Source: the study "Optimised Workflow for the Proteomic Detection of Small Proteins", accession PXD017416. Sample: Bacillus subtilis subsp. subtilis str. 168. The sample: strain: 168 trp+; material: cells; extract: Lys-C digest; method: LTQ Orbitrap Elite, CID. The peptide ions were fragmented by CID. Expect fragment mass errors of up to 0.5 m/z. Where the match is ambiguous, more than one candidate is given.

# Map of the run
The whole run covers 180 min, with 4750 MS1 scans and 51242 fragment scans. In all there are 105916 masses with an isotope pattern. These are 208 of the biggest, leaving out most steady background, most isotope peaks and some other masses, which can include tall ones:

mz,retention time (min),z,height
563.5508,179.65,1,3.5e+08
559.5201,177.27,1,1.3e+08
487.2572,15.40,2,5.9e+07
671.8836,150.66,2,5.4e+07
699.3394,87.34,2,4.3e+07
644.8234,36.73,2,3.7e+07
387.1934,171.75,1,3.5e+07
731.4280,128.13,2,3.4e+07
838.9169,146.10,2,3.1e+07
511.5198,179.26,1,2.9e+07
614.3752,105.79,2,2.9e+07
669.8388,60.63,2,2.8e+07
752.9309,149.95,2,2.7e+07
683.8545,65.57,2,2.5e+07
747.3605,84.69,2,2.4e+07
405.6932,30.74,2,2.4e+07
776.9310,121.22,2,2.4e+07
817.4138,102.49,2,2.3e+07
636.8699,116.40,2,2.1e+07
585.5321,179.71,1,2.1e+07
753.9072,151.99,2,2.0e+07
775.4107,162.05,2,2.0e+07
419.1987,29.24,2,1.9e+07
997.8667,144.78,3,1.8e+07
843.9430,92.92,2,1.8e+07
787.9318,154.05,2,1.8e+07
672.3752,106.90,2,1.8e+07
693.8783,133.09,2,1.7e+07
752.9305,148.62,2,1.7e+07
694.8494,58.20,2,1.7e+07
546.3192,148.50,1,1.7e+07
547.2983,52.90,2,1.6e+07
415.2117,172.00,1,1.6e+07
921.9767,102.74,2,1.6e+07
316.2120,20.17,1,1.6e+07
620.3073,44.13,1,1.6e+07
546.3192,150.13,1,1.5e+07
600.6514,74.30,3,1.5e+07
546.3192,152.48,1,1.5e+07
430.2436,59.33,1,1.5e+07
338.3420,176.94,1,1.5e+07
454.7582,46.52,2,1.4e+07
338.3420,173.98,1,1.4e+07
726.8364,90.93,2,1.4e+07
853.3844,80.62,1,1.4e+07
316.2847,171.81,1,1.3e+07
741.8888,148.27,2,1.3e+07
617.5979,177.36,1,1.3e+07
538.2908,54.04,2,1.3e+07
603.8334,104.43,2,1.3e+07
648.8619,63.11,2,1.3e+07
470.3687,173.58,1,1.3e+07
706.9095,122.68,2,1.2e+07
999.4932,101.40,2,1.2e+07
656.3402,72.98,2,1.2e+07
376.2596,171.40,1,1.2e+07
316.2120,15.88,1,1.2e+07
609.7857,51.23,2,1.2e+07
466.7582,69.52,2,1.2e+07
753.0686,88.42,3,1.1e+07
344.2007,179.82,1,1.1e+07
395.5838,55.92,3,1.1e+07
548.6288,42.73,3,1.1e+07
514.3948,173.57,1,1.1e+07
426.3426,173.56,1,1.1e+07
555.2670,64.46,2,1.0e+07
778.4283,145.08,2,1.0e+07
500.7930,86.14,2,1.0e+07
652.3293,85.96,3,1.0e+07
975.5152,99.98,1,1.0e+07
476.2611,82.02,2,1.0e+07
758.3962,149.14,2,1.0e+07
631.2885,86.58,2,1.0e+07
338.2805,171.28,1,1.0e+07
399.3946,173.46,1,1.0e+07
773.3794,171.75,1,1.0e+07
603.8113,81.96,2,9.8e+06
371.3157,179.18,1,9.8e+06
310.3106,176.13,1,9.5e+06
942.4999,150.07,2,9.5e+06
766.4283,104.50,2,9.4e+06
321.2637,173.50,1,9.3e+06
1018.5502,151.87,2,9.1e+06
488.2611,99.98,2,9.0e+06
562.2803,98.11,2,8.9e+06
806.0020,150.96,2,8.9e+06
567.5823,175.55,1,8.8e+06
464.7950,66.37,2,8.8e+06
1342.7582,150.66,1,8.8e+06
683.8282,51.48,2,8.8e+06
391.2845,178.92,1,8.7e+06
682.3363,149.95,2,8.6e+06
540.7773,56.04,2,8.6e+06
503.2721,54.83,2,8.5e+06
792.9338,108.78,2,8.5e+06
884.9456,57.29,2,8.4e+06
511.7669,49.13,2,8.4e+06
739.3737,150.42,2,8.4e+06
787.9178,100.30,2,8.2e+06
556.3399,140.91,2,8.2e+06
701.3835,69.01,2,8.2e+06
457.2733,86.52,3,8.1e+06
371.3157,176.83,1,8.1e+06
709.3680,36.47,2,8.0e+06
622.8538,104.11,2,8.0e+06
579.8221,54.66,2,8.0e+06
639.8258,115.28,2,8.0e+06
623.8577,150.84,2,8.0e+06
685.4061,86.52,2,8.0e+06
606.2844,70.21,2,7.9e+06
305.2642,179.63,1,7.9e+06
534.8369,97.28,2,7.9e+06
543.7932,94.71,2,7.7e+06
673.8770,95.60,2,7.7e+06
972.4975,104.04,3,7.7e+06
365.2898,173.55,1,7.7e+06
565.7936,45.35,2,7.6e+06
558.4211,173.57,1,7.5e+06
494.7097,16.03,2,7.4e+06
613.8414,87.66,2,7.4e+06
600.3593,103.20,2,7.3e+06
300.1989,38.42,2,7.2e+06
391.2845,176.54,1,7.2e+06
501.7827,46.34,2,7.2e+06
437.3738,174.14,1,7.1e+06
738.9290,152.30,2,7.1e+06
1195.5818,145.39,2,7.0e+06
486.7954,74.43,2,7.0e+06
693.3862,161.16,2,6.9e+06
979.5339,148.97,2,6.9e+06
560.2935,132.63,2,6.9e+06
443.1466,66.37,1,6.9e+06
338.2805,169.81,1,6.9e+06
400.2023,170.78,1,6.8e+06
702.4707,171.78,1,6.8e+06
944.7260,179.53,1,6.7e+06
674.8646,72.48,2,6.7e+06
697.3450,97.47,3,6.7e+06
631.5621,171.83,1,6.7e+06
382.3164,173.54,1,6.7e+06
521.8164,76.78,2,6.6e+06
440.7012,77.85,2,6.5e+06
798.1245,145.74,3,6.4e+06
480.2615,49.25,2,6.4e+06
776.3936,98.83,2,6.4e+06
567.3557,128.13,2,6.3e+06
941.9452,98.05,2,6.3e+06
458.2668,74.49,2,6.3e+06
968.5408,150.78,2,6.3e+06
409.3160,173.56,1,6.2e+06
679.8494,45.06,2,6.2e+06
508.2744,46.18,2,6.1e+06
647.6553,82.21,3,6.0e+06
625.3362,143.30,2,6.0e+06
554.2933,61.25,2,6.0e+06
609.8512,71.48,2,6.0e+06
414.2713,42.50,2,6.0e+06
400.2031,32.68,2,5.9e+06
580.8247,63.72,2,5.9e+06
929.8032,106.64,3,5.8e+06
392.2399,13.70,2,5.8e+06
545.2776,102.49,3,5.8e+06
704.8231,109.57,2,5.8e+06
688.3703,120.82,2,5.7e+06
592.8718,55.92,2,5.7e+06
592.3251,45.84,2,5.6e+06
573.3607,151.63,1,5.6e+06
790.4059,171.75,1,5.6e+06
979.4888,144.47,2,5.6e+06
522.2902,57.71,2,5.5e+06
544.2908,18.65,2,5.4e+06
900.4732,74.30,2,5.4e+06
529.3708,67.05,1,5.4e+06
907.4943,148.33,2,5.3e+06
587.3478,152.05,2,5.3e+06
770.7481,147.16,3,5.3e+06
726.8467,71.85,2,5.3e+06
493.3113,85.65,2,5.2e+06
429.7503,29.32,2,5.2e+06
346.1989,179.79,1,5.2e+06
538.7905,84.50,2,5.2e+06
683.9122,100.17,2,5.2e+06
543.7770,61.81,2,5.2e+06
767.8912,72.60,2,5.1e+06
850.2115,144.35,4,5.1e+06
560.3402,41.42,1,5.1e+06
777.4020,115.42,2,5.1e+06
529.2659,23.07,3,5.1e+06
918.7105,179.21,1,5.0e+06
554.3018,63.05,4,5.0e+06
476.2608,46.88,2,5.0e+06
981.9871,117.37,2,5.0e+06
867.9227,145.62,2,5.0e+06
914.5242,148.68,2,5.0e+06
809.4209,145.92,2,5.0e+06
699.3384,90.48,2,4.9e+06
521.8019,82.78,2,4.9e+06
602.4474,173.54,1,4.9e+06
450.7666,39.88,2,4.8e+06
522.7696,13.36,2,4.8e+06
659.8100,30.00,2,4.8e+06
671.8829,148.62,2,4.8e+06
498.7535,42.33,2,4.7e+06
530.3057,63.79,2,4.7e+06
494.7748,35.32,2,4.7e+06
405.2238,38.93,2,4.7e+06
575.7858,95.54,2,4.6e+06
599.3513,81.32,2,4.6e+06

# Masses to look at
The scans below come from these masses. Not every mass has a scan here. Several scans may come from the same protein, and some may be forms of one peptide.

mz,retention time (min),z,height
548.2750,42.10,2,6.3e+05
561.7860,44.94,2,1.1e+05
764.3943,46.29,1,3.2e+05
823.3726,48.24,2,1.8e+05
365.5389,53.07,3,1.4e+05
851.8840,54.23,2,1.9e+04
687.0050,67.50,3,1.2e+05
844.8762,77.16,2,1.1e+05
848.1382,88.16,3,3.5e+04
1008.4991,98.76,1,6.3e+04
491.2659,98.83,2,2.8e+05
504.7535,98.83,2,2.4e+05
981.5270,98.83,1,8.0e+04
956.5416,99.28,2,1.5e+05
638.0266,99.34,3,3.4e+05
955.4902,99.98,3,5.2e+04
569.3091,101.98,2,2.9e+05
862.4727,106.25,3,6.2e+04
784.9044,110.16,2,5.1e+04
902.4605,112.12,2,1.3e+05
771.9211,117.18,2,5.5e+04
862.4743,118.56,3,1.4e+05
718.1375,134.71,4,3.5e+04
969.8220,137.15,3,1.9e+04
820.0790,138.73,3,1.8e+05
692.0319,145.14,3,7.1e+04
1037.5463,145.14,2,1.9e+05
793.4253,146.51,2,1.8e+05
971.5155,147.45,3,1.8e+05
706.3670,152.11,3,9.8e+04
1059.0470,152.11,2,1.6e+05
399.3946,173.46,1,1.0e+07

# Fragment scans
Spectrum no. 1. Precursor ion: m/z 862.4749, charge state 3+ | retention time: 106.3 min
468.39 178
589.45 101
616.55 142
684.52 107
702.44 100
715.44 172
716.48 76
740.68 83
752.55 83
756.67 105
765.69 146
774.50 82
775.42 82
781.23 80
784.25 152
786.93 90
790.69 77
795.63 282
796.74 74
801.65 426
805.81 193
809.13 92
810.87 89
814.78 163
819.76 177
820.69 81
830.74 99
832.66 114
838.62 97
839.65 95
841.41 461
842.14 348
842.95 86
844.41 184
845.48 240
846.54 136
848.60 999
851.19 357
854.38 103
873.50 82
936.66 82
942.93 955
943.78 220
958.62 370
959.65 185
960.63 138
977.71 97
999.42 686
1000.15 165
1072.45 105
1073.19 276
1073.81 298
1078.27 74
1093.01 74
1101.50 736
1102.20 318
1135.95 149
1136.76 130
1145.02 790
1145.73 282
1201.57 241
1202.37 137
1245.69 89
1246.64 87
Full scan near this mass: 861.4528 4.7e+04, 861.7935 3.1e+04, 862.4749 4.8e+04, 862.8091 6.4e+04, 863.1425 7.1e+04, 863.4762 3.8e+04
Top candidate: ALLSGFLK[+43.0058]PRVDSTVNEVNAGGVAK (85%)
Identified fragments:
b6: 589.45
y7: 616.55
b7-H2O: 684.52
b7: 702.44
y8: 715.44
y8+i: 716.48
b15²⁺: 814.78
y9: 844.41
b8: 873.50
y18²⁺: 942.93
y10: 958.62
y10+i: 959.65
y19²⁺: 999.42
y20²⁺: 1072.45
b20²⁺: 1078.27
y21²⁺: 1101.50
y22²⁺: 1145.02
y13: 1245.69
y13+i: 1246.64

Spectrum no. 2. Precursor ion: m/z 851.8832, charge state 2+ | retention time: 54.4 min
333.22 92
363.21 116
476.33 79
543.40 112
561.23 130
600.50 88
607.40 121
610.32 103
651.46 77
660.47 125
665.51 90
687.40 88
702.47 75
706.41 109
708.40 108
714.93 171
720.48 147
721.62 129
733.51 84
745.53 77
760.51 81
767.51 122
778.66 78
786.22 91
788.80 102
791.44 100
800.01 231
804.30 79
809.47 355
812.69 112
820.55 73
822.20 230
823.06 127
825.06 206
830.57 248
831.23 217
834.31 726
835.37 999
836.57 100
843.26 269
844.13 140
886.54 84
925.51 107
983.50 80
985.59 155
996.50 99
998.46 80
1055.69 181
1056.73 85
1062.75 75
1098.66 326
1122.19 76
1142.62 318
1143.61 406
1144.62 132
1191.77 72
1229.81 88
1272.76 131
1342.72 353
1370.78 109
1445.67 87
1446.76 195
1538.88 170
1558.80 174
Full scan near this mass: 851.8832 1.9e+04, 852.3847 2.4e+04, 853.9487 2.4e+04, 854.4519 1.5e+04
Top candidate: [+57.0215]-ISSSESGYDNC[+57.0215]ISVK (65%)
Identified fragments:
y3: 333.22
b5-H2O: 543.40
b5: 561.23
b7-H2O: 687.40
y6-H2O: 702.47
y6: 720.48
y7: 835.37
y7+i: 836.57
p-H2O²⁺: 843.26
b9: 983.50
y8: 998.46
y9: 1055.69
y9+i: 1056.73
y10: 1142.62
b12: 1370.78
y13: 1445.67

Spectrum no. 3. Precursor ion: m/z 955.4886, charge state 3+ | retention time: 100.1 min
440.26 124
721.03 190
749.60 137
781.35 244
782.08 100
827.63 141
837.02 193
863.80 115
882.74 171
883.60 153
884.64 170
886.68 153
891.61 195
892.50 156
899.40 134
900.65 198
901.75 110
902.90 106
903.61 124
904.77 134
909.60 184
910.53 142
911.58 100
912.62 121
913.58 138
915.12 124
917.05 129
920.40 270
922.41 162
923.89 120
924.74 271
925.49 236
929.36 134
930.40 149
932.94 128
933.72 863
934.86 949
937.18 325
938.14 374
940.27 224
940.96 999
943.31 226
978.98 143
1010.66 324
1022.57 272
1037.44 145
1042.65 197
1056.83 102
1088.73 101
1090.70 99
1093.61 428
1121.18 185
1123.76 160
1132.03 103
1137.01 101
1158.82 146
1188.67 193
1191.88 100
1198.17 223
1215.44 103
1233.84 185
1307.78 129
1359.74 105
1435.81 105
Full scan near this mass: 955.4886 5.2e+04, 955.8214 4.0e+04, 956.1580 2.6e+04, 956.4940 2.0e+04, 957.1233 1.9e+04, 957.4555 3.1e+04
Top candidate: IGSLVSQC[+57.0215]MKEPVQDVAIQYEGTIAK (99%)
Identified fragments:
y7: 781.35
b15²⁺: 837.02
b16²⁺: 886.68
y8: 909.60
b18²⁺: 978.98
y18²⁺: 1010.66
y9: 1022.57
b19²⁺: 1042.65
y19²⁺: 1090.70
y10: 1093.61
b21²⁺: 1188.67
y21²⁺: 1198.17
y12: 1307.78
b25²⁺: 1359.74
y13: 1435.81

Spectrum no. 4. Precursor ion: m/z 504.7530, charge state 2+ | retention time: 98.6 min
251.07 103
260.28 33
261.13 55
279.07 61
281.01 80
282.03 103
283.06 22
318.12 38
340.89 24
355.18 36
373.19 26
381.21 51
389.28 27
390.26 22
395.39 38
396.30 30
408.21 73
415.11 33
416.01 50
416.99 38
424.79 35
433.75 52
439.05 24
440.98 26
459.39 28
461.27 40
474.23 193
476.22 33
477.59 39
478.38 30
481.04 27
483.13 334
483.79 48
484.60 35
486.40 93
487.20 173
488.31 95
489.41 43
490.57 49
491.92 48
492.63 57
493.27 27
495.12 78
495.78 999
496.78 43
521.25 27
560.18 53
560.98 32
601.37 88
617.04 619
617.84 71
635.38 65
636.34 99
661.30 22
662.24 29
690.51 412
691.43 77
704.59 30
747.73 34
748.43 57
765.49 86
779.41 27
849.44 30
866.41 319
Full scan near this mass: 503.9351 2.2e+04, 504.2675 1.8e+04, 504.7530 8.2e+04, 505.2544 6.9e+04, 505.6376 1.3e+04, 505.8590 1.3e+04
Top candidate: [+43.0058]-VTEDLFNK (90%)
Identified fragments:
b3-H2O: 355.18
b3: 373.19
y3: 408.21
p-H2O²⁺: 495.78
y4: 521.25
b5: 601.37
y5: 636.34
y6: 765.49
y7-NH3: 849.44
y7: 866.41

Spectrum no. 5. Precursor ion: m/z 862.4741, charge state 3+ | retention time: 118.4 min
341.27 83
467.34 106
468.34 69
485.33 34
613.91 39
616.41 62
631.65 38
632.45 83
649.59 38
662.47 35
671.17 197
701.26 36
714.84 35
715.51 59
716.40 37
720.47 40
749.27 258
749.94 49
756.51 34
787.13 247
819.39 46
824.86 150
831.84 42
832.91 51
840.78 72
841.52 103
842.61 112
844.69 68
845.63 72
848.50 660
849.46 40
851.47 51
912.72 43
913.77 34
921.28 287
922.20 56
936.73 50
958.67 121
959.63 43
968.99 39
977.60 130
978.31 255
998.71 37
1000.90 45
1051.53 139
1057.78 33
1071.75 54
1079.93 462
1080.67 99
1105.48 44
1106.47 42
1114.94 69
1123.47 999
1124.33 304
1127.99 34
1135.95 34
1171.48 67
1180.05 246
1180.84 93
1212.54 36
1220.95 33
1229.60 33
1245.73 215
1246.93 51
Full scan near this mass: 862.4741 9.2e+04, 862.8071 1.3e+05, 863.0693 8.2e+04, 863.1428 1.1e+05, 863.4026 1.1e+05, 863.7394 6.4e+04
Same precursor as scan 1, but 12 min later. A modification may sit on another residue here, which would move the fragments between the two sites. Recurring here: scan 1's y7, y8, y9, y10 and y13.
Top candidate: [+43.0058]-ALLSGFLKPRVDSTVNEVNAGGVAK (85%)
Identified fragments:
b3: 341.27
b5-H2O: 467.34
y7: 616.41
b6: 632.45
b12²⁺: 671.17
y8: 715.51
y22³⁺: 749.27
y23³⁺: 787.13
y24³⁺: 824.86
y9: 844.69
y18²⁺: 921.28
y10: 958.67
y10+i: 959.63
y19²⁺: 977.60
y20²⁺: 1051.53
y11: 1057.78
y21²⁺: 1079.93
y22²⁺: 1123.47
y23²⁺: 1180.05
y13: 1245.73
y13+i: 1246.93

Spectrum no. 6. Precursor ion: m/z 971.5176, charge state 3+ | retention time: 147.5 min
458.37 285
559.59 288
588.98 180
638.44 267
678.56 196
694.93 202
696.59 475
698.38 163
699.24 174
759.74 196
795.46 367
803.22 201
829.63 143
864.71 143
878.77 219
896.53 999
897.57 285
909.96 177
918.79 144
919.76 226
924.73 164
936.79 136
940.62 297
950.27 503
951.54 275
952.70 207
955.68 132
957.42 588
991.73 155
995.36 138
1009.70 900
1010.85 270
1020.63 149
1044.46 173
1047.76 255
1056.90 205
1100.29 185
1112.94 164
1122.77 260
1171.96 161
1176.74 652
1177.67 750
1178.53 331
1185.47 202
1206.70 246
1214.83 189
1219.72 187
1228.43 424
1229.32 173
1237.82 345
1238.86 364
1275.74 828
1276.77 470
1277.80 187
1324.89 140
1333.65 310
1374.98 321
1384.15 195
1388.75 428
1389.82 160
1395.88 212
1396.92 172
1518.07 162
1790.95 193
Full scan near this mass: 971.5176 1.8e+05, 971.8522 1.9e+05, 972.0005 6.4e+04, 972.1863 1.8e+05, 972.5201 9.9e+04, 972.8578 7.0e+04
Top candidate: [+43.0058]-IGVNSRTFEEVLESADIITVHTPLTK (60%)
Identified fragments:
y4: 458.37
b10²⁺: 588.98
b11²⁺: 638.44
y6-H2O: 678.56
b12²⁺: 694.93
y6: 696.59
y13²⁺: 698.38
b13²⁺: 759.74
y7: 795.46
b14²⁺: 803.22
b15-H2O²⁺ or y22³⁺: 829.63
y8: 896.53
y8+i: 897.57
y25³⁺: 919.76
y17-H2O²⁺: 924.73
y9-H2O: 991.73
y9: 1009.70
y9+i: 1010.85
b20-H2O²⁺: 1100.29
y10: 1122.77
b10: 1176.74
b21²⁺: 1177.67
b22²⁺: 1228.43
y11: 1237.82
b11: 1275.74
b24²⁺: 1333.65
b25-H2O²⁺: 1374.98
b25²⁺: 1384.15
b12: 1388.75
b12+i: 1389.82
y13: 1395.88
y13+i: 1396.92
b16: 1790.95

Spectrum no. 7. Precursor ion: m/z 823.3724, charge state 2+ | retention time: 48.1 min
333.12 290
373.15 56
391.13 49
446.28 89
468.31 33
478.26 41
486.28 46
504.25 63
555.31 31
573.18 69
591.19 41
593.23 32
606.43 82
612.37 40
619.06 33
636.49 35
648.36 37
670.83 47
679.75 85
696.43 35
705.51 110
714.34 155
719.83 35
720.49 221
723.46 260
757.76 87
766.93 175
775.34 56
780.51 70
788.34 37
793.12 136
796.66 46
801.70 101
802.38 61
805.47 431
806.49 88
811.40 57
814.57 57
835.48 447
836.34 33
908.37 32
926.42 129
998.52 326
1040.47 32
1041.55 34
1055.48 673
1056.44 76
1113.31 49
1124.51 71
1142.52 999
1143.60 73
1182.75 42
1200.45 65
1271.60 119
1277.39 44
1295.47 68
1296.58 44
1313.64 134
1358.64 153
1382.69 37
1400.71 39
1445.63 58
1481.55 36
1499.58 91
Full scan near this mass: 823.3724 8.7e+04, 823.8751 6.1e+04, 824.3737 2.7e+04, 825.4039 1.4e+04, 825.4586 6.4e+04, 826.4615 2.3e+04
Top candidate: ISSSESGYDNC[+57.0215]ISVK (99%)
Identified fragments:
y3: 333.12
y4: 446.28
b5-H2O: 486.28
b5: 504.25
b6-H2O: 573.18
b6: 591.19
y5: 606.43
y11²⁺: 636.49
b7: 648.36
y12²⁺: 679.75
y13-H2O²⁺: 714.34
y6: 720.49
y13²⁺: 723.46
y14²⁺: 766.93
b8: 811.40
p-H2O²⁺: 814.57
y7: 835.48
y7+i: 836.34
b9-H2O: 908.37
b9: 926.42
y8: 998.52
b10: 1040.47
y9: 1055.48
y9+i: 1056.44
y10-H2O: 1124.51
y10: 1142.52
y10+i: 1143.60
b11: 1200.45
y11: 1271.60
b12-H2O: 1295.47
b12: 1313.64
y12: 1358.64
b13-H2O: 1382.69
b13: 1400.71
y13: 1445.63
b14-H2O: 1481.55
b14: 1499.58

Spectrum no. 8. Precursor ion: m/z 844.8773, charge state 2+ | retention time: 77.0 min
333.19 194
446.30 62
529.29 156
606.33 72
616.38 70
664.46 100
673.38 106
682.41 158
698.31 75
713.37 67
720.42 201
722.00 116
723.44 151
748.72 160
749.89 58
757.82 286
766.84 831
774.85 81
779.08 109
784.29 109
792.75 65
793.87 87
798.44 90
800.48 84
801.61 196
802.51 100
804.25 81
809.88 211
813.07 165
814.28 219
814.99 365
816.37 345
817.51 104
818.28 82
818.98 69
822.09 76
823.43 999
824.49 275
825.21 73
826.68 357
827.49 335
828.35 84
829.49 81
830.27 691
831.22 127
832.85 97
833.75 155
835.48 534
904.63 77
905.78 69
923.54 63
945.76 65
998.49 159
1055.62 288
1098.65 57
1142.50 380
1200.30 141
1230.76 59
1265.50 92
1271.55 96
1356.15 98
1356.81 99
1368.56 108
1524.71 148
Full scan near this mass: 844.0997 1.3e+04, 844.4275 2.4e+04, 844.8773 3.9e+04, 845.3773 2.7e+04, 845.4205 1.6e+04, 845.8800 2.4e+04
Relative to scan 7, the neutral mass is about 43.01 Da heavier. Shared peaks include scan 7's y6, y7, y8, y9, y10, y11, y13²⁺ and y14²⁺.
Top candidate: [+43.0058]-ISSSESGYDNC[+57.0215]ISVK (75%)
Identified fragments:
y3: 333.19
y4: 446.30
b5-H2O: 529.29
b6-H2O: 616.38
b7-H2O: 673.38
y6: 720.42
y13²⁺: 723.44
y14-H2O²⁺: 757.82
y14²⁺: 766.84
y7: 835.48
y8: 998.49
y9: 1055.62
y10: 1142.50
y11: 1271.55
b14-H2O: 1524.71

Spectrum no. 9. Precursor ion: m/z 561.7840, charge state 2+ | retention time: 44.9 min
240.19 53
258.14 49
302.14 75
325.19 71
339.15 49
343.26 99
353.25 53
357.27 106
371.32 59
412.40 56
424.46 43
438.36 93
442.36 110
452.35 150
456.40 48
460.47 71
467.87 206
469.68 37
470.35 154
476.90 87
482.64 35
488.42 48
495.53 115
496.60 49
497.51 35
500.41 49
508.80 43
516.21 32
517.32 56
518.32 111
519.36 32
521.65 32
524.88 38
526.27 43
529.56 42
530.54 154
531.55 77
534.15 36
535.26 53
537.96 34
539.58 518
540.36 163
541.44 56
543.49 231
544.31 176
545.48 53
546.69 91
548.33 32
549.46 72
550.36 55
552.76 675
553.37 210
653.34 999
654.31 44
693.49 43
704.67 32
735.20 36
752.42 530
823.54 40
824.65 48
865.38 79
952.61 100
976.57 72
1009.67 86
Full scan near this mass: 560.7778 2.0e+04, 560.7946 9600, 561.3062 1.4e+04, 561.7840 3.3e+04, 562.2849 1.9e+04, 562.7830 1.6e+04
Top candidate: IGSLVSQC[+57.0215]MK (99%)
Identified fragments:
b3-H2O: 240.19
b3: 258.14
a4: 343.26
b4-H2O: 353.25
b4: 371.32
y3: 438.36
a5: 442.36
b5-H2O: 452.35
y8-H2O²⁺: 467.87
b5: 470.35
y8²⁺: 476.90
b6-H2O: 539.58
y4-H2O: 548.33
p-H2O²⁺: 552.76
y5: 653.34
y5+i: 654.31
y6: 752.42
y7: 865.38
y8: 952.61
b9: 976.57
y9: 1009.67

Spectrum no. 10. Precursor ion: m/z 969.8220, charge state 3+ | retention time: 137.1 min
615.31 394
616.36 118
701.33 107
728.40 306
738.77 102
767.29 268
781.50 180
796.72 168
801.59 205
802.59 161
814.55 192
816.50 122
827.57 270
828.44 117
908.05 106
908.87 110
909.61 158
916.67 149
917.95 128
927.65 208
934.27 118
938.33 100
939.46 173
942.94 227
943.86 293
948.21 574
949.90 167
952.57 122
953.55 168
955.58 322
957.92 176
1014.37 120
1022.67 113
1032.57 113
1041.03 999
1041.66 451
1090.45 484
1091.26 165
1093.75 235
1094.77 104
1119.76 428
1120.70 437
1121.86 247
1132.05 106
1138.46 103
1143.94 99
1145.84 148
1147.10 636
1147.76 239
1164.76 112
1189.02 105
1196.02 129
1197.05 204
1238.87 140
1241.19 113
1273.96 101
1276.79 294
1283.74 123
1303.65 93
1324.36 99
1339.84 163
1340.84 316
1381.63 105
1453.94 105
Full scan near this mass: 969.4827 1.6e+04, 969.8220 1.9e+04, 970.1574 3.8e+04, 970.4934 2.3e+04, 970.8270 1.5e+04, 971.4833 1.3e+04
Top candidate: [+43.0058]-IGSLVSQC[+57.0215]MKEPVQDVAIQYEGTIAK (30%)
Identified fragments:
b7: 728.40
y7: 781.50
y15²⁺: 816.50
b16²⁺: 908.05
y8: 909.61
b17²⁺: 943.86
y9: 1022.67
y19²⁺: 1090.45
y10: 1093.75
y10+i: 1094.77
b20²⁺ or y20-H2O²⁺: 1145.84
b10: 1147.76
b22²⁺ or y22-H2O²⁺: 1238.87
b11: 1276.79
b25²⁺: 1381.63

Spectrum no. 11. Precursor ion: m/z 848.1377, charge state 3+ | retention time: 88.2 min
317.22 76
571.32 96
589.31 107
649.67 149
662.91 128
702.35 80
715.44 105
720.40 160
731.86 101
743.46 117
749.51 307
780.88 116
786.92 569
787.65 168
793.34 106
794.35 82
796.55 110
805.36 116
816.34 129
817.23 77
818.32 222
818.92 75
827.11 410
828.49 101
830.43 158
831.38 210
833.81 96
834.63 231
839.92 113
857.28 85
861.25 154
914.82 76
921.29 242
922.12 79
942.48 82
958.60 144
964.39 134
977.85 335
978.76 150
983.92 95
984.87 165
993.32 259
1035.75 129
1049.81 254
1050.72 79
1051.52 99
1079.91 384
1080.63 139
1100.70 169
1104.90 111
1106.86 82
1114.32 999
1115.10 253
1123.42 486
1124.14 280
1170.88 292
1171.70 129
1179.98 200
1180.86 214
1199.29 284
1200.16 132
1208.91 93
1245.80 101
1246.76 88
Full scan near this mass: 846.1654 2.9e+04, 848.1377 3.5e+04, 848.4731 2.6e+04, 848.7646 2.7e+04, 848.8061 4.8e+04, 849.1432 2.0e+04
Relative to scan 5, the neutral mass is about 43.01 Da lighter. Shared peaks include scan 5's y18²⁺, y19²⁺, y20²⁺, y21²⁺, y22²⁺, y22³⁺, y23²⁺ and y23³⁺. Shifted by that mass, divided by the ion's charge: that scan's b6 to 589.31, b12²⁺ to 649.67.
Top candidate: ALLSGFLKPRVDSTVNEVNAGGVAK (99%)
Identified fragments:
y3: 317.22
b6: 589.31
b12²⁺: 649.67
b7: 702.35
y8: 715.44
y21³⁺: 720.40
y22³⁺: 749.51
y23³⁺: 786.92
b15²⁺: 793.34
b8: 830.43
y17²⁺: 857.28
b17²⁺: 914.82
y18²⁺: 921.29
y10: 958.60
b18²⁺: 964.39
y19²⁺: 977.85
y20²⁺: 1051.52
y21²⁺: 1079.91
y22²⁺: 1123.42
y23²⁺: 1179.98
y13: 1245.80
y13+i: 1246.76

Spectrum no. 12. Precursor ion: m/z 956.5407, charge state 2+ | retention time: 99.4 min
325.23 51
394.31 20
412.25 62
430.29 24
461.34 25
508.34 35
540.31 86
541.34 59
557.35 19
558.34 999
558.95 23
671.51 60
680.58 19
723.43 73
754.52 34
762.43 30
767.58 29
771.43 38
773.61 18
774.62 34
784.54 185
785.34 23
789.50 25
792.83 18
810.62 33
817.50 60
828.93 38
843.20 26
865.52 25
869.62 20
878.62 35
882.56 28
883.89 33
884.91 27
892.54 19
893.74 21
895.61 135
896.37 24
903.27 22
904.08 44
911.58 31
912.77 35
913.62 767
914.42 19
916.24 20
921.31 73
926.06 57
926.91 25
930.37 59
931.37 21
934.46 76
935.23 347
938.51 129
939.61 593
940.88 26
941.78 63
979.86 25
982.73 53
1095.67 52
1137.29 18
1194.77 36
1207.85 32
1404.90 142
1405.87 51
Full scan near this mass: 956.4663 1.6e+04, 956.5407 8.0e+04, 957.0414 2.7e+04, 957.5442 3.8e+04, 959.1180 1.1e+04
Top candidate: [+43.0058]-LVDHPLVIATPHLGASTK (80%)
Identified fragments:
b4: 508.34
y6-H2O: 558.34
a7: 789.50
y8: 810.62
b7: 817.50
y17²⁺: 878.62
y9: 911.58
y11: 1095.67
y12: 1194.77
y14: 1404.90
y14+i: 1405.87

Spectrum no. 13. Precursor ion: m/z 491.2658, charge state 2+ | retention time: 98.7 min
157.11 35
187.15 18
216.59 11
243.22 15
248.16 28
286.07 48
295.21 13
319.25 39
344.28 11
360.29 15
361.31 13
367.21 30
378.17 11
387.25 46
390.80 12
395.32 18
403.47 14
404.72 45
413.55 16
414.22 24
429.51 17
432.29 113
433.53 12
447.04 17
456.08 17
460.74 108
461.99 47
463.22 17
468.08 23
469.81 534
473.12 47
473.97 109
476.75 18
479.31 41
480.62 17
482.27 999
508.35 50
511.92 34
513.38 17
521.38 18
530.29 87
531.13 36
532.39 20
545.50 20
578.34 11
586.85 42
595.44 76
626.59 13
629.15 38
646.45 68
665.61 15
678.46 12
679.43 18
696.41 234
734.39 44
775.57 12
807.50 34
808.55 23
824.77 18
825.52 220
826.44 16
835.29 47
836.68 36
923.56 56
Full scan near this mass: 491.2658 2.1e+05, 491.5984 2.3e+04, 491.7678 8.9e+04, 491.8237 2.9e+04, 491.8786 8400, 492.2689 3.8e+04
Top candidate: [+43.0058]-LETSFITK (90%)
Identified fragments:
b1: 157.11
y2: 248.16
b2: 286.07
b3: 387.25
b4: 473.97
p-H2O²⁺: 482.27
y4: 508.35
y5: 595.44
y6: 696.41
b6: 734.39
y7: 825.52
y7+i: 826.44
b7: 835.29

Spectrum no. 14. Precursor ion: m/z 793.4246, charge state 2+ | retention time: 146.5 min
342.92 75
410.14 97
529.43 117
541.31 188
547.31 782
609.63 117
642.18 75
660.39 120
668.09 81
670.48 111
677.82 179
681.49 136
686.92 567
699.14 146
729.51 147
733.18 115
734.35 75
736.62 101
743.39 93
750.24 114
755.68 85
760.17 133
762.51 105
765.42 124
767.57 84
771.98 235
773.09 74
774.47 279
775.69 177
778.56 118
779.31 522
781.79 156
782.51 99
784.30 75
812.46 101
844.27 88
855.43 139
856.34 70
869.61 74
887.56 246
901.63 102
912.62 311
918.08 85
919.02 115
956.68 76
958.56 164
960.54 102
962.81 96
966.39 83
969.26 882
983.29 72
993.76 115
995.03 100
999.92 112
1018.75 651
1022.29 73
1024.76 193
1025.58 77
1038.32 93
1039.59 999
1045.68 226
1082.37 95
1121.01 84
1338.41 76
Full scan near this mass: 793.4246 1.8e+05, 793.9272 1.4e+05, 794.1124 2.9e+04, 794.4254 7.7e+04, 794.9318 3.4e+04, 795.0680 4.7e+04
Top candidate: [+43.0058]-GLPVMSAINLPAMTK (90%)
Identified fragments:
b4: 410.14
b5: 541.31
y5: 547.31
y6: 660.39
y13²⁺: 686.92
y14²⁺: 743.39
y7: 774.47
b8: 812.46
y8-H2O: 869.61
y8: 887.56
y9: 958.56
b10: 1039.59
y10: 1045.68

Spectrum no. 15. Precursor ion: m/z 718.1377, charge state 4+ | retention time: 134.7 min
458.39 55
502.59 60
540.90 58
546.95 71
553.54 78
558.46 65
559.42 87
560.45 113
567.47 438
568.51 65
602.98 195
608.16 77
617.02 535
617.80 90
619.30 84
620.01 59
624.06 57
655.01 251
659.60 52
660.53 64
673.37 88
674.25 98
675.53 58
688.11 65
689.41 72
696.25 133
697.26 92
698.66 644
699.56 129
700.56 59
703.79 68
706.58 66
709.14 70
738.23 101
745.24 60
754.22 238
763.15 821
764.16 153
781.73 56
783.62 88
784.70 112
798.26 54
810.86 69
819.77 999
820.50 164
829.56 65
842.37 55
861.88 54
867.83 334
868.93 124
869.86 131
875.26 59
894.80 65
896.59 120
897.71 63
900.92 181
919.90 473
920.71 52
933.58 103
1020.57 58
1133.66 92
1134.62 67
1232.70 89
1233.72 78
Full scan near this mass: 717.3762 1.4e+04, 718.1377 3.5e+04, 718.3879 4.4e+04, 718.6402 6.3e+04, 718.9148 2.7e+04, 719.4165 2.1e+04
Top candidate: IGVNSRTFEEVLESADIITVHTPLTK (99%)
Identified fragments:
y4: 458.39
y5: 559.42
b10²⁺: 567.47
b11²⁺: 617.02
y12²⁺: 655.01
b12²⁺: 673.37
y6: 696.25
y13²⁺: 698.66
b13²⁺: 738.23
y14²⁺: 763.15
b14²⁺: 781.73
y15²⁺: 819.77
y23³⁺: 867.83
y8: 896.59
y8+i: 897.71
y24³⁺: 900.92
y25³⁺: 919.90
y17²⁺: 933.58
b10: 1133.66
b10+i: 1134.62
b11: 1232.70
b11+i: 1233.72

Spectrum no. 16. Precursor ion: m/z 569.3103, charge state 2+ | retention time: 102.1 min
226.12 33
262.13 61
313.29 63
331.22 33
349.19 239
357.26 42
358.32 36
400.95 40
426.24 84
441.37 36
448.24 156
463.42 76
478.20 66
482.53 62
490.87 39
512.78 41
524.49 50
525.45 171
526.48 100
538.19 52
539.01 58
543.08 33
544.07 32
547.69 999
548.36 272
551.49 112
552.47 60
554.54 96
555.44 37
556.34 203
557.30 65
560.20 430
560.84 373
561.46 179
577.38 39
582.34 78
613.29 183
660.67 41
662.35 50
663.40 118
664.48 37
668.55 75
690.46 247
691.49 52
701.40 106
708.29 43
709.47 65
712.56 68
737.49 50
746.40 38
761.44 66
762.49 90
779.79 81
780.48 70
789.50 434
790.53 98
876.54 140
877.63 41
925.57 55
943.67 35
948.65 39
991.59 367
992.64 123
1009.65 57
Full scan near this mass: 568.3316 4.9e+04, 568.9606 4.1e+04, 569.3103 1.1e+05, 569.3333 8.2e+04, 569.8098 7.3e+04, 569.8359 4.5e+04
Top candidate: [+43.0058]-MFRVLVSDK (85%)
Identified fragments:
y2: 262.13
y3-H2O: 331.22
y3: 349.19
y4: 448.24
b3: 478.20
p-H2O²⁺: 560.20
y5: 561.46
b4: 577.38
b5: 690.46
b5+i: 691.49
b6: 789.50
b6+i: 790.53
b7: 876.54
b7+i: 877.63
b8: 991.59
b8+i: 992.64

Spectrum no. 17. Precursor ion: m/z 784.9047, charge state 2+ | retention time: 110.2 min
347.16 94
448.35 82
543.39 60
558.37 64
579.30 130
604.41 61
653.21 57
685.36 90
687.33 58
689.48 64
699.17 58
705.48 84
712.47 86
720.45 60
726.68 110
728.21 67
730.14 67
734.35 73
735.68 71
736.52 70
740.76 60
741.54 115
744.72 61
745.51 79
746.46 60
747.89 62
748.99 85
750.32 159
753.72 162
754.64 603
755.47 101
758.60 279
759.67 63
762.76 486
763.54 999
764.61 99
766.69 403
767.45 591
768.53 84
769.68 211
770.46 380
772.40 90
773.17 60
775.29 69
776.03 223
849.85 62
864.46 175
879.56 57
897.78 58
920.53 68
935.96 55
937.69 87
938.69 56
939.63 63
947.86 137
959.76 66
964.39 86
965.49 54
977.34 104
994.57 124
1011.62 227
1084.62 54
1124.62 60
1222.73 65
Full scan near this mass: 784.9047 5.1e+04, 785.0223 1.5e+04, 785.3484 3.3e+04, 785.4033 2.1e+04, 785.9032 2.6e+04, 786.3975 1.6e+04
Top candidate: VTEDLFNK[+43.0058]MTSLK (40%)
Identified fragments:
y3: 347.16
y4: 448.35
b5: 558.37
y5: 579.30
b6-H2O: 687.33
b6: 705.48
y6: 750.32
p-H2O²⁺: 776.03
y7: 864.46
y8-NH3: 994.57
y8: 1011.62
y9: 1124.62

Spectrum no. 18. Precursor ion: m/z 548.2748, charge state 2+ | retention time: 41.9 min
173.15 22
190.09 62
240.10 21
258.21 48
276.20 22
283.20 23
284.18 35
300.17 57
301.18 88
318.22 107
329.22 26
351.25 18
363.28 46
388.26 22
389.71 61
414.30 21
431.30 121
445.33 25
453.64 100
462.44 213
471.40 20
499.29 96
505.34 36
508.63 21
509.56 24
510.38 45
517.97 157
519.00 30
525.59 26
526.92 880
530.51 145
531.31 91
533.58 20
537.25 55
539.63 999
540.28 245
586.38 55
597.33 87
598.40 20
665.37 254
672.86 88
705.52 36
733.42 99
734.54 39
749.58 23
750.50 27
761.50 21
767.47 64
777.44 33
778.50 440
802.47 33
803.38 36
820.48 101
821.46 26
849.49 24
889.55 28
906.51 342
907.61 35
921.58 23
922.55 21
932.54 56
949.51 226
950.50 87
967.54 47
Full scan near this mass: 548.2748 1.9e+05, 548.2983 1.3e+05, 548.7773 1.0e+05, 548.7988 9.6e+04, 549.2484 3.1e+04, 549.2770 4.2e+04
Top candidate: [+43.0058]-ERGISFSEK (85%)
Identified fragments:
b1: 173.15
y2-H2O: 258.21
y2: 276.20
a2: 301.18
b2: 329.22
y3: 363.28
y8²⁺: 462.44
b4: 499.29
y4: 510.38
p-H2O²⁺: 539.63
b5: 586.38
y5: 597.33
y5+i: 598.40
b6: 733.42
b6+i: 734.54
y7-NH3: 750.50
y7: 767.47
b7-H2O: 802.47
b7-NH3: 803.38
b7: 820.48
b7+i: 821.46
y8-NH3: 906.51
y8-NH3+i: 907.61
b8-NH3: 932.54
b8: 949.51
b8+i: 950.50

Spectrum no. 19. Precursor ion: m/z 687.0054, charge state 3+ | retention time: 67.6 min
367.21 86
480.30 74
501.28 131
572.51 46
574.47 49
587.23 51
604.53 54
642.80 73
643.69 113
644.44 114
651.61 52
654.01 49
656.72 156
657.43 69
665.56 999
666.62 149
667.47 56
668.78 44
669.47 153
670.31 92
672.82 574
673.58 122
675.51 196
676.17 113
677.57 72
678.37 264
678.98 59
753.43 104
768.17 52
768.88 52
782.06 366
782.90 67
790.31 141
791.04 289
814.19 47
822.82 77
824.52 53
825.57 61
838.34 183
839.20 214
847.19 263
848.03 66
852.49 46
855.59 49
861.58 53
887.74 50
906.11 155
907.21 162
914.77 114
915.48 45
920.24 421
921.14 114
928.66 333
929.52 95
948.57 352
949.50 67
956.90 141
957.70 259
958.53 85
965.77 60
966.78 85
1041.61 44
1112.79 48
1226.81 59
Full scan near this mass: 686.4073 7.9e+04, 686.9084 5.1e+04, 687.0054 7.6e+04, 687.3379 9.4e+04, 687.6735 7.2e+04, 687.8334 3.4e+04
Top candidate: [+43.0058]-SREWNRTAYVGSELYGK (35%)
Identified fragments:
y3: 367.21
y4: 480.30
b9²⁺: 604.53
y16³⁺: 643.69
b10²⁺: 654.01
y12²⁺: 672.82
y6-H2O: 678.37
y7: 753.43
b13²⁺: 790.31
b14²⁺: 847.19
y8: 852.49
b15²⁺: 928.66
b16²⁺: 956.90

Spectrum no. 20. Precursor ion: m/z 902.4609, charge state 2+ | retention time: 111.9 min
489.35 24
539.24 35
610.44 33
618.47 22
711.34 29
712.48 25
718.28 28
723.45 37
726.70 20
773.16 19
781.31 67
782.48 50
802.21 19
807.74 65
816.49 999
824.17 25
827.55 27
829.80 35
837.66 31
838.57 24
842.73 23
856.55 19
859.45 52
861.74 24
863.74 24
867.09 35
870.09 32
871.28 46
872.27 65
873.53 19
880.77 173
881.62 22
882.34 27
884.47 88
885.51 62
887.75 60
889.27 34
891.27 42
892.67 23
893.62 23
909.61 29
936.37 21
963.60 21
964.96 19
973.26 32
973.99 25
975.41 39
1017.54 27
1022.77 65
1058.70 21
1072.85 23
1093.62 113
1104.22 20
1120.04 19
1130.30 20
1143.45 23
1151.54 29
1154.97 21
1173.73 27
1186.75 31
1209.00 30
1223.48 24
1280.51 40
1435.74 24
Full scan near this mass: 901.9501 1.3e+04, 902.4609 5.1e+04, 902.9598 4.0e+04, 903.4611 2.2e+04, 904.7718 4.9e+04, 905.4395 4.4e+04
Relative to scan 3, this peptide measures about 1060.54 Da lighter. Recurring here: that scan's y8, y10 and y13.
Top candidate: [+43.0058]-EPVQDVAIQYEGTIAK (90%)
Identified fragments:
y5: 489.35
y6: 618.47
b6: 711.34
y15²⁺: 816.49
y8: 909.61
y10: 1093.62
b10: 1186.75
y13: 1435.74

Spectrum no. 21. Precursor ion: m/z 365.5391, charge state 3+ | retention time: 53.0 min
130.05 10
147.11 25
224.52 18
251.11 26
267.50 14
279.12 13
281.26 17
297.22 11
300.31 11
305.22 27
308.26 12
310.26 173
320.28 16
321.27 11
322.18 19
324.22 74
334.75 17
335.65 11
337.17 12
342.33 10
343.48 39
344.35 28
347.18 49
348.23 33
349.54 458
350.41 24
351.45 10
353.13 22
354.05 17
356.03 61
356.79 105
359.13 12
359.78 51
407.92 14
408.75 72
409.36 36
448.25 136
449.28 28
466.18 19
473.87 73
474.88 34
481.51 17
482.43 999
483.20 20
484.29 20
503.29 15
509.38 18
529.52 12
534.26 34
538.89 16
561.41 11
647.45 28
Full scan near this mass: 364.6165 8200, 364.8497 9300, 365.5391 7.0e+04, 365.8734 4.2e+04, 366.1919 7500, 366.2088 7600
Relative to scan 16, the neutral mass is about 43.01 Da lighter. Shared peaks include scan 16's y4. Shifted by that mass: that scan's b4 to 534.26, b5 to 647.45.
Top candidate: MFRVLVSDK (99%)
Identified fragments:
y1: 147.11
a2: 251.11
b5²⁺: 324.22
y4: 448.25
y4+i: 449.28
y8²⁺: 482.43
b4: 534.26
b5: 647.45

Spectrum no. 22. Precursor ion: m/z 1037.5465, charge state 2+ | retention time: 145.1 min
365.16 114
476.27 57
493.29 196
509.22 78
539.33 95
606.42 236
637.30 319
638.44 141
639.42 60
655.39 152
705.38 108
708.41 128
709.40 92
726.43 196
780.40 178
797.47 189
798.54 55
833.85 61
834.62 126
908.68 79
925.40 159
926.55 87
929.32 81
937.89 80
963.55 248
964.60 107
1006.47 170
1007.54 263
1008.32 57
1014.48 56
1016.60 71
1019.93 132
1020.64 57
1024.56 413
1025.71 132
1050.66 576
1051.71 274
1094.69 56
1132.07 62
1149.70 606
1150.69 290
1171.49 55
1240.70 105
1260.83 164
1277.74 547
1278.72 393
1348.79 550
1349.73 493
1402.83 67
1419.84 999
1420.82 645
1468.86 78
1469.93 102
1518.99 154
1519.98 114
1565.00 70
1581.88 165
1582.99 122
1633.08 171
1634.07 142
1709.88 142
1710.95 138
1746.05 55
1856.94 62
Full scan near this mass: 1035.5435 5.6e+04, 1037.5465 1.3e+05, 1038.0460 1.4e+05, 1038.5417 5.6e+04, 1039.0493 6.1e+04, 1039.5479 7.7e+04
Top candidate: EAQLNVAAQVSEEVLQFAK (99%)
Identified fragments:
y3: 365.16
y4-NH3: 476.27
y4: 493.29
b5-NH3: 539.33
y5: 606.42
b6-H2O: 637.30
b6: 655.39
y6: 705.38
b7-H2O: 708.41
b7: 726.43
b8-NH3: 780.40
b8: 797.47
b8+i: 798.54
y7: 834.62
b9-NH3: 908.68
b9: 925.40
b9+i: 926.55
y17²⁺: 937.89
y8: 963.55
y8+i: 964.60
b10-NH3: 1007.54
b10: 1024.56
b10+i: 1025.71
y9: 1050.66
y9+i: 1051.71
b11-NH3: 1094.69
y10: 1149.70
y10+i: 1150.69
b12: 1240.70
y11: 1277.74
y11+i: 1278.72
y12: 1348.79
y12+i: 1349.73
y13-NH3: 1402.83
y13: 1419.84
y13+i: 1420.82
b14: 1468.86
y14: 1518.99
y14+i: 1519.98
b15-NH3: 1565.00
b15: 1581.88
b15+i: 1582.99
y15: 1633.08
y15+i: 1634.07
b16: 1709.88
b16+i: 1710.95
y16: 1746.05

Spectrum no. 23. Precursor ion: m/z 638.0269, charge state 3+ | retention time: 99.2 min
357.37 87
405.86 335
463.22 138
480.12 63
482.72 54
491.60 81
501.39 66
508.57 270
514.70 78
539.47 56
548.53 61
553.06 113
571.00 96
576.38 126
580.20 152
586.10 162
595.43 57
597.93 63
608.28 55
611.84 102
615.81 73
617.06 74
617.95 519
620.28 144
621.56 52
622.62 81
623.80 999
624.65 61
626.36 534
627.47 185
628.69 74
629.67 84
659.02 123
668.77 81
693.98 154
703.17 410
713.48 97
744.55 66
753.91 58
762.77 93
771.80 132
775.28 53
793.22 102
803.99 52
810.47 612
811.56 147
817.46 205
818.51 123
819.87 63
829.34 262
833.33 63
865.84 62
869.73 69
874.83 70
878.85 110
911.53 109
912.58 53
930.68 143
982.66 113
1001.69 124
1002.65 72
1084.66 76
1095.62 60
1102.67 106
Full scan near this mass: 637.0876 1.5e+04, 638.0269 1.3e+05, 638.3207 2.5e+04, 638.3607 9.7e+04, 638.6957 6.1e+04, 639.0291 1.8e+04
Top candidate: [+43.0058]-LVDHPLVIATPHLGASTK (80%)
Identified fragments:
y7²⁺: 357.37
y8²⁺: 405.86
y5: 463.22
b9²⁺: 501.39
y11²⁺: 548.53
y6: 576.38
y12²⁺: 597.93
b12²⁺: 668.77
y14²⁺: 703.17
y7: 713.48
b14²⁺: 753.91
y15²⁺: 771.80
y8: 810.47
y8+i: 811.56
b7: 817.46
b7+i: 818.51
y16²⁺: 829.34
y17²⁺: 878.85
y9: 911.53
b8: 930.68
y10: 982.66
b9: 1001.69
b9+i: 1002.65
b10-H2O: 1084.66
y11: 1095.62
b10: 1102.67

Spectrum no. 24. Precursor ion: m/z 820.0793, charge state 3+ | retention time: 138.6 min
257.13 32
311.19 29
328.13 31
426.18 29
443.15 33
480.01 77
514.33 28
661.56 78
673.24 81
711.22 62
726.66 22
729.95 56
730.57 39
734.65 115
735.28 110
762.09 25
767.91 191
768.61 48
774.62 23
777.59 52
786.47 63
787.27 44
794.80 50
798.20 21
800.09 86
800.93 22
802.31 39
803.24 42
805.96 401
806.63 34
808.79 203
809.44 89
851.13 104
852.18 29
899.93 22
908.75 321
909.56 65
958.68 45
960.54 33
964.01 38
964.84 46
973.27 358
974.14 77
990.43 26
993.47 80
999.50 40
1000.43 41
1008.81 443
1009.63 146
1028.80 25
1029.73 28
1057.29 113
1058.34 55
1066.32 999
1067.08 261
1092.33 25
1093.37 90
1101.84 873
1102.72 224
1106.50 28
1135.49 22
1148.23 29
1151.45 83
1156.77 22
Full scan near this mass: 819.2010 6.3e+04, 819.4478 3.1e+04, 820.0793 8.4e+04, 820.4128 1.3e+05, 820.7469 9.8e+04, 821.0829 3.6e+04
Top candidate: [+43.0058]-NVADAEDELHTFDALLVRSATK (75%)
Identified fragments:
b2: 257.13
b3-NH3: 311.19
b3: 328.13
b4-NH3: 426.18
b4: 443.15
b5: 514.33
y13²⁺: 729.95
y21³⁺: 767.91
y7: 774.62
y15²⁺: 851.13
y16²⁺: 908.75
y9: 958.68
y17²⁺: 973.27
b9: 1000.43
y18²⁺: 1008.81
y19-H2O²⁺: 1057.29
y19²⁺: 1066.32
y20²⁺: 1101.84
y21²⁺: 1151.45
b21²⁺: 1156.77

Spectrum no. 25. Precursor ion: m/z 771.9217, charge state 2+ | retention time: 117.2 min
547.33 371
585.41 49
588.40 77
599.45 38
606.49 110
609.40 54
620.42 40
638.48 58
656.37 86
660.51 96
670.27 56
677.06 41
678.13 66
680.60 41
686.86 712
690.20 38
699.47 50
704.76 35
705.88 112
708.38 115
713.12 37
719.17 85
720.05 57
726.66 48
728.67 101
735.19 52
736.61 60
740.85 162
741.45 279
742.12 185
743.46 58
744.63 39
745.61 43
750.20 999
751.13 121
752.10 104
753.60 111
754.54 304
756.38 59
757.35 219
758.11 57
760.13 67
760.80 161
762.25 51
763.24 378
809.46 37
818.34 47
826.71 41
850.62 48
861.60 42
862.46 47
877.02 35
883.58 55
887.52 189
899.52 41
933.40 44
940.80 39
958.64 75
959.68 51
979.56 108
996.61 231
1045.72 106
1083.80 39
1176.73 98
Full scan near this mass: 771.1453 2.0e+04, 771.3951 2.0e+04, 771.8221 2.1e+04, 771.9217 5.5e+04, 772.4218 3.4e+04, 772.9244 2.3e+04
Against scan 14, the neutral mass is about 43.01 Da lighter. Shared peaks include scan 14's y5, y6, y8, y9, y10 and y13²⁺. Shifted by that mass: scan 14's b10 to 996.61.
Top candidate: GLPVMSAINLPAMTK (99%)
Identified fragments:
y5: 547.33
b6: 585.41
b7: 656.37
y6: 660.51
y13²⁺: 686.86
a8: 741.45
y7-H2O: 756.38
y7-NH3: 757.35
p-H2O²⁺: 763.24
b9: 883.58
y8: 887.52
y9: 958.64
y9+i: 959.68
b10-NH3: 979.56
b10: 996.61
y10: 1045.72
y11: 1176.73

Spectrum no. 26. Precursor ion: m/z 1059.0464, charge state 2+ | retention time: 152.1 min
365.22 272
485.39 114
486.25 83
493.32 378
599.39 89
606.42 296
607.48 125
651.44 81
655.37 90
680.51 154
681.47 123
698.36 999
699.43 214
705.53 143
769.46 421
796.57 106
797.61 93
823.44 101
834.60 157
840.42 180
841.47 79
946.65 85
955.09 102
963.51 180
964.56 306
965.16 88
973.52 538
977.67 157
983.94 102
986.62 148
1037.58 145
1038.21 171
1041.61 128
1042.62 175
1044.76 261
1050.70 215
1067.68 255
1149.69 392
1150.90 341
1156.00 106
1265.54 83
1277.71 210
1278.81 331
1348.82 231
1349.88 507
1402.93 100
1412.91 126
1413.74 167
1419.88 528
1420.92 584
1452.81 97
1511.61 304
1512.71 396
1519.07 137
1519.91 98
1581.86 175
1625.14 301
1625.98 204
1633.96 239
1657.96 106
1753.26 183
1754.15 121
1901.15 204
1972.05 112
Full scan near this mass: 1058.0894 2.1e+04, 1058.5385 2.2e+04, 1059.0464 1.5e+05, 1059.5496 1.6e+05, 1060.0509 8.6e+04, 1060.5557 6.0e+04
Against scan 22, the neutral mass is about 43.00 Da heavier. The peaks in common include scan 22's y6, y7, y8, y10, y11, y12, y13 and y14. Moved by the same mass: scan 22's b6 to 698.36, b7 to 769.46, b8 to 840.42, b10 to 1067.68, b14 to 1511.61.
Top candidate: [+43.0058]-EAQLNVAAQVSEEVLQFAK (85%)
Identified fragments:
y3: 365.22
b4: 485.39
y4: 493.32
b5: 599.39
y5: 606.42
y5+i: 607.48
b6-H2O: 680.51
b6: 698.36
b6+i: 699.43
y6: 705.53
b7: 769.46
b8-NH3: 823.44
y7: 834.60
b8: 840.42
b8+i: 841.47
y8-NH3: 946.65
y8: 963.51
y18²⁺: 973.52
b10: 1067.68
y10: 1149.69
b12-H2O: 1265.54
y11: 1277.71
y12: 1348.82
b13: 1412.91
y13: 1419.88
y13+i: 1420.92
b14: 1511.61
y14: 1519.07
y14+i: 1519.91
b15: 1625.14
b15+i: 1625.98

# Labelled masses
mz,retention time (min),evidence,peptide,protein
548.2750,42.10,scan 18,[+43.0058]-ERGISFSEK,serA
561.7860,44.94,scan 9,IGSLVSQC[+57.0215]MK,serA
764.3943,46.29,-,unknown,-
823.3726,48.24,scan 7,ISSSESGYDNC[+57.0215]ISVK,serA
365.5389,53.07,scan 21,MFRVLVSDK,serA
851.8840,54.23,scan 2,[+57.0215]-ISSSESGYDNC[+57.0215]ISVK (uncertain),"serA, if the peptide is right"
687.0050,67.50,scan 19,[+43.0058]-SREWNRTAYVGSELYGK (only a guess),"serA, if the peptide is right"
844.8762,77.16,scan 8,[+43.0058]-ISSSESGYDNC[+57.0215]ISVK (uncertain),"serA, if the peptide is right"
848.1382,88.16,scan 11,ALLSGFLKPRVDSTVNEVNAGGVAK,serA
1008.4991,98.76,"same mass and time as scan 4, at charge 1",[+43.0058]-VTEDLFNK,serA
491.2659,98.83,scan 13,[+43.0058]-LETSFITK,serA
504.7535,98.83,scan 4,[+43.0058]-VTEDLFNK,serA
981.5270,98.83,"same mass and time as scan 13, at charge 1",[+43.0058]-LETSFITK,serA
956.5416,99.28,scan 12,[+43.0058]-LVDHPLVIATPHLGASTK (uncertain),"serA, if the peptide is right"
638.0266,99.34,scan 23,[+43.0058]-LVDHPLVIATPHLGASTK (uncertain),"serA, if the peptide is right"
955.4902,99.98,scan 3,IGSLVSQC[+57.0215]MKEPVQDVAIQYEGTIAK,serA
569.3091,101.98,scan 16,[+43.0058]-MFRVLVSDK,serA
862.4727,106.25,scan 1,ALLSGFLK[+43.0058]PRVDSTVNEVNAGGVAK,serA
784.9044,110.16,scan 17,VTEDLFNK[+43.0058]MTSLK (only a guess),"serA, if the peptide is right"
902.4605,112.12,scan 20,[+43.0058]-EPVQDVAIQYEGTIAK,serA
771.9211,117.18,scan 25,GLPVMSAINLPAMTK,serA
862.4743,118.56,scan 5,[+43.0058]-ALLSGFLKPRVDSTVNEVNAGGVAK,serA
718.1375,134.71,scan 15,IGVNSRTFEEVLESADIITVHTPLTK,serA
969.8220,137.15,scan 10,[+43.0058]-IGSLVSQC[+57.0215]MKEPVQDVAIQYEGTIAK (only a guess),"serA, if the peptide is right"
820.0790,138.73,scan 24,[+43.0058]-NVADAEDELHTFDALLVRSATK (uncertain),"serA, if the peptide is right"
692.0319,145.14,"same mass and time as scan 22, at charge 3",EAQLNVAAQVSEEVLQFAK,serA
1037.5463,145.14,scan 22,EAQLNVAAQVSEEVLQFAK,serA
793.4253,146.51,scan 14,[+43.0058]-GLPVMSAINLPAMTK,serA
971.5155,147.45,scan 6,[+43.0058]-IGVNSRTFEEVLESADIITVHTPLTK (uncertain),"serA, if the peptide is right"
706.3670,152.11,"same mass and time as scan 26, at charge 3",[+43.0058]-EAQLNVAAQVSEEVLQFAK,serA
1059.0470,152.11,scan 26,[+43.0058]-EAQLNVAAQVSEEVLQFAK,serA
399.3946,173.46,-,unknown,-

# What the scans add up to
- Scans 1, 3, 4, 5, 7, 9, 11, 13, 14, 15, 16, 18, 20, 21, 22, 25 and 26: 12 peptides of D-3-phosphoglycerate dehydrogenase (serA, P35136). These scans cover residues 1-9, 52-59, 179-204, 283-316 and 332-414 of its 525 residues. Scans 2, 6, 8, 10, 12, 17, 19, 23 and 24 may belong here too.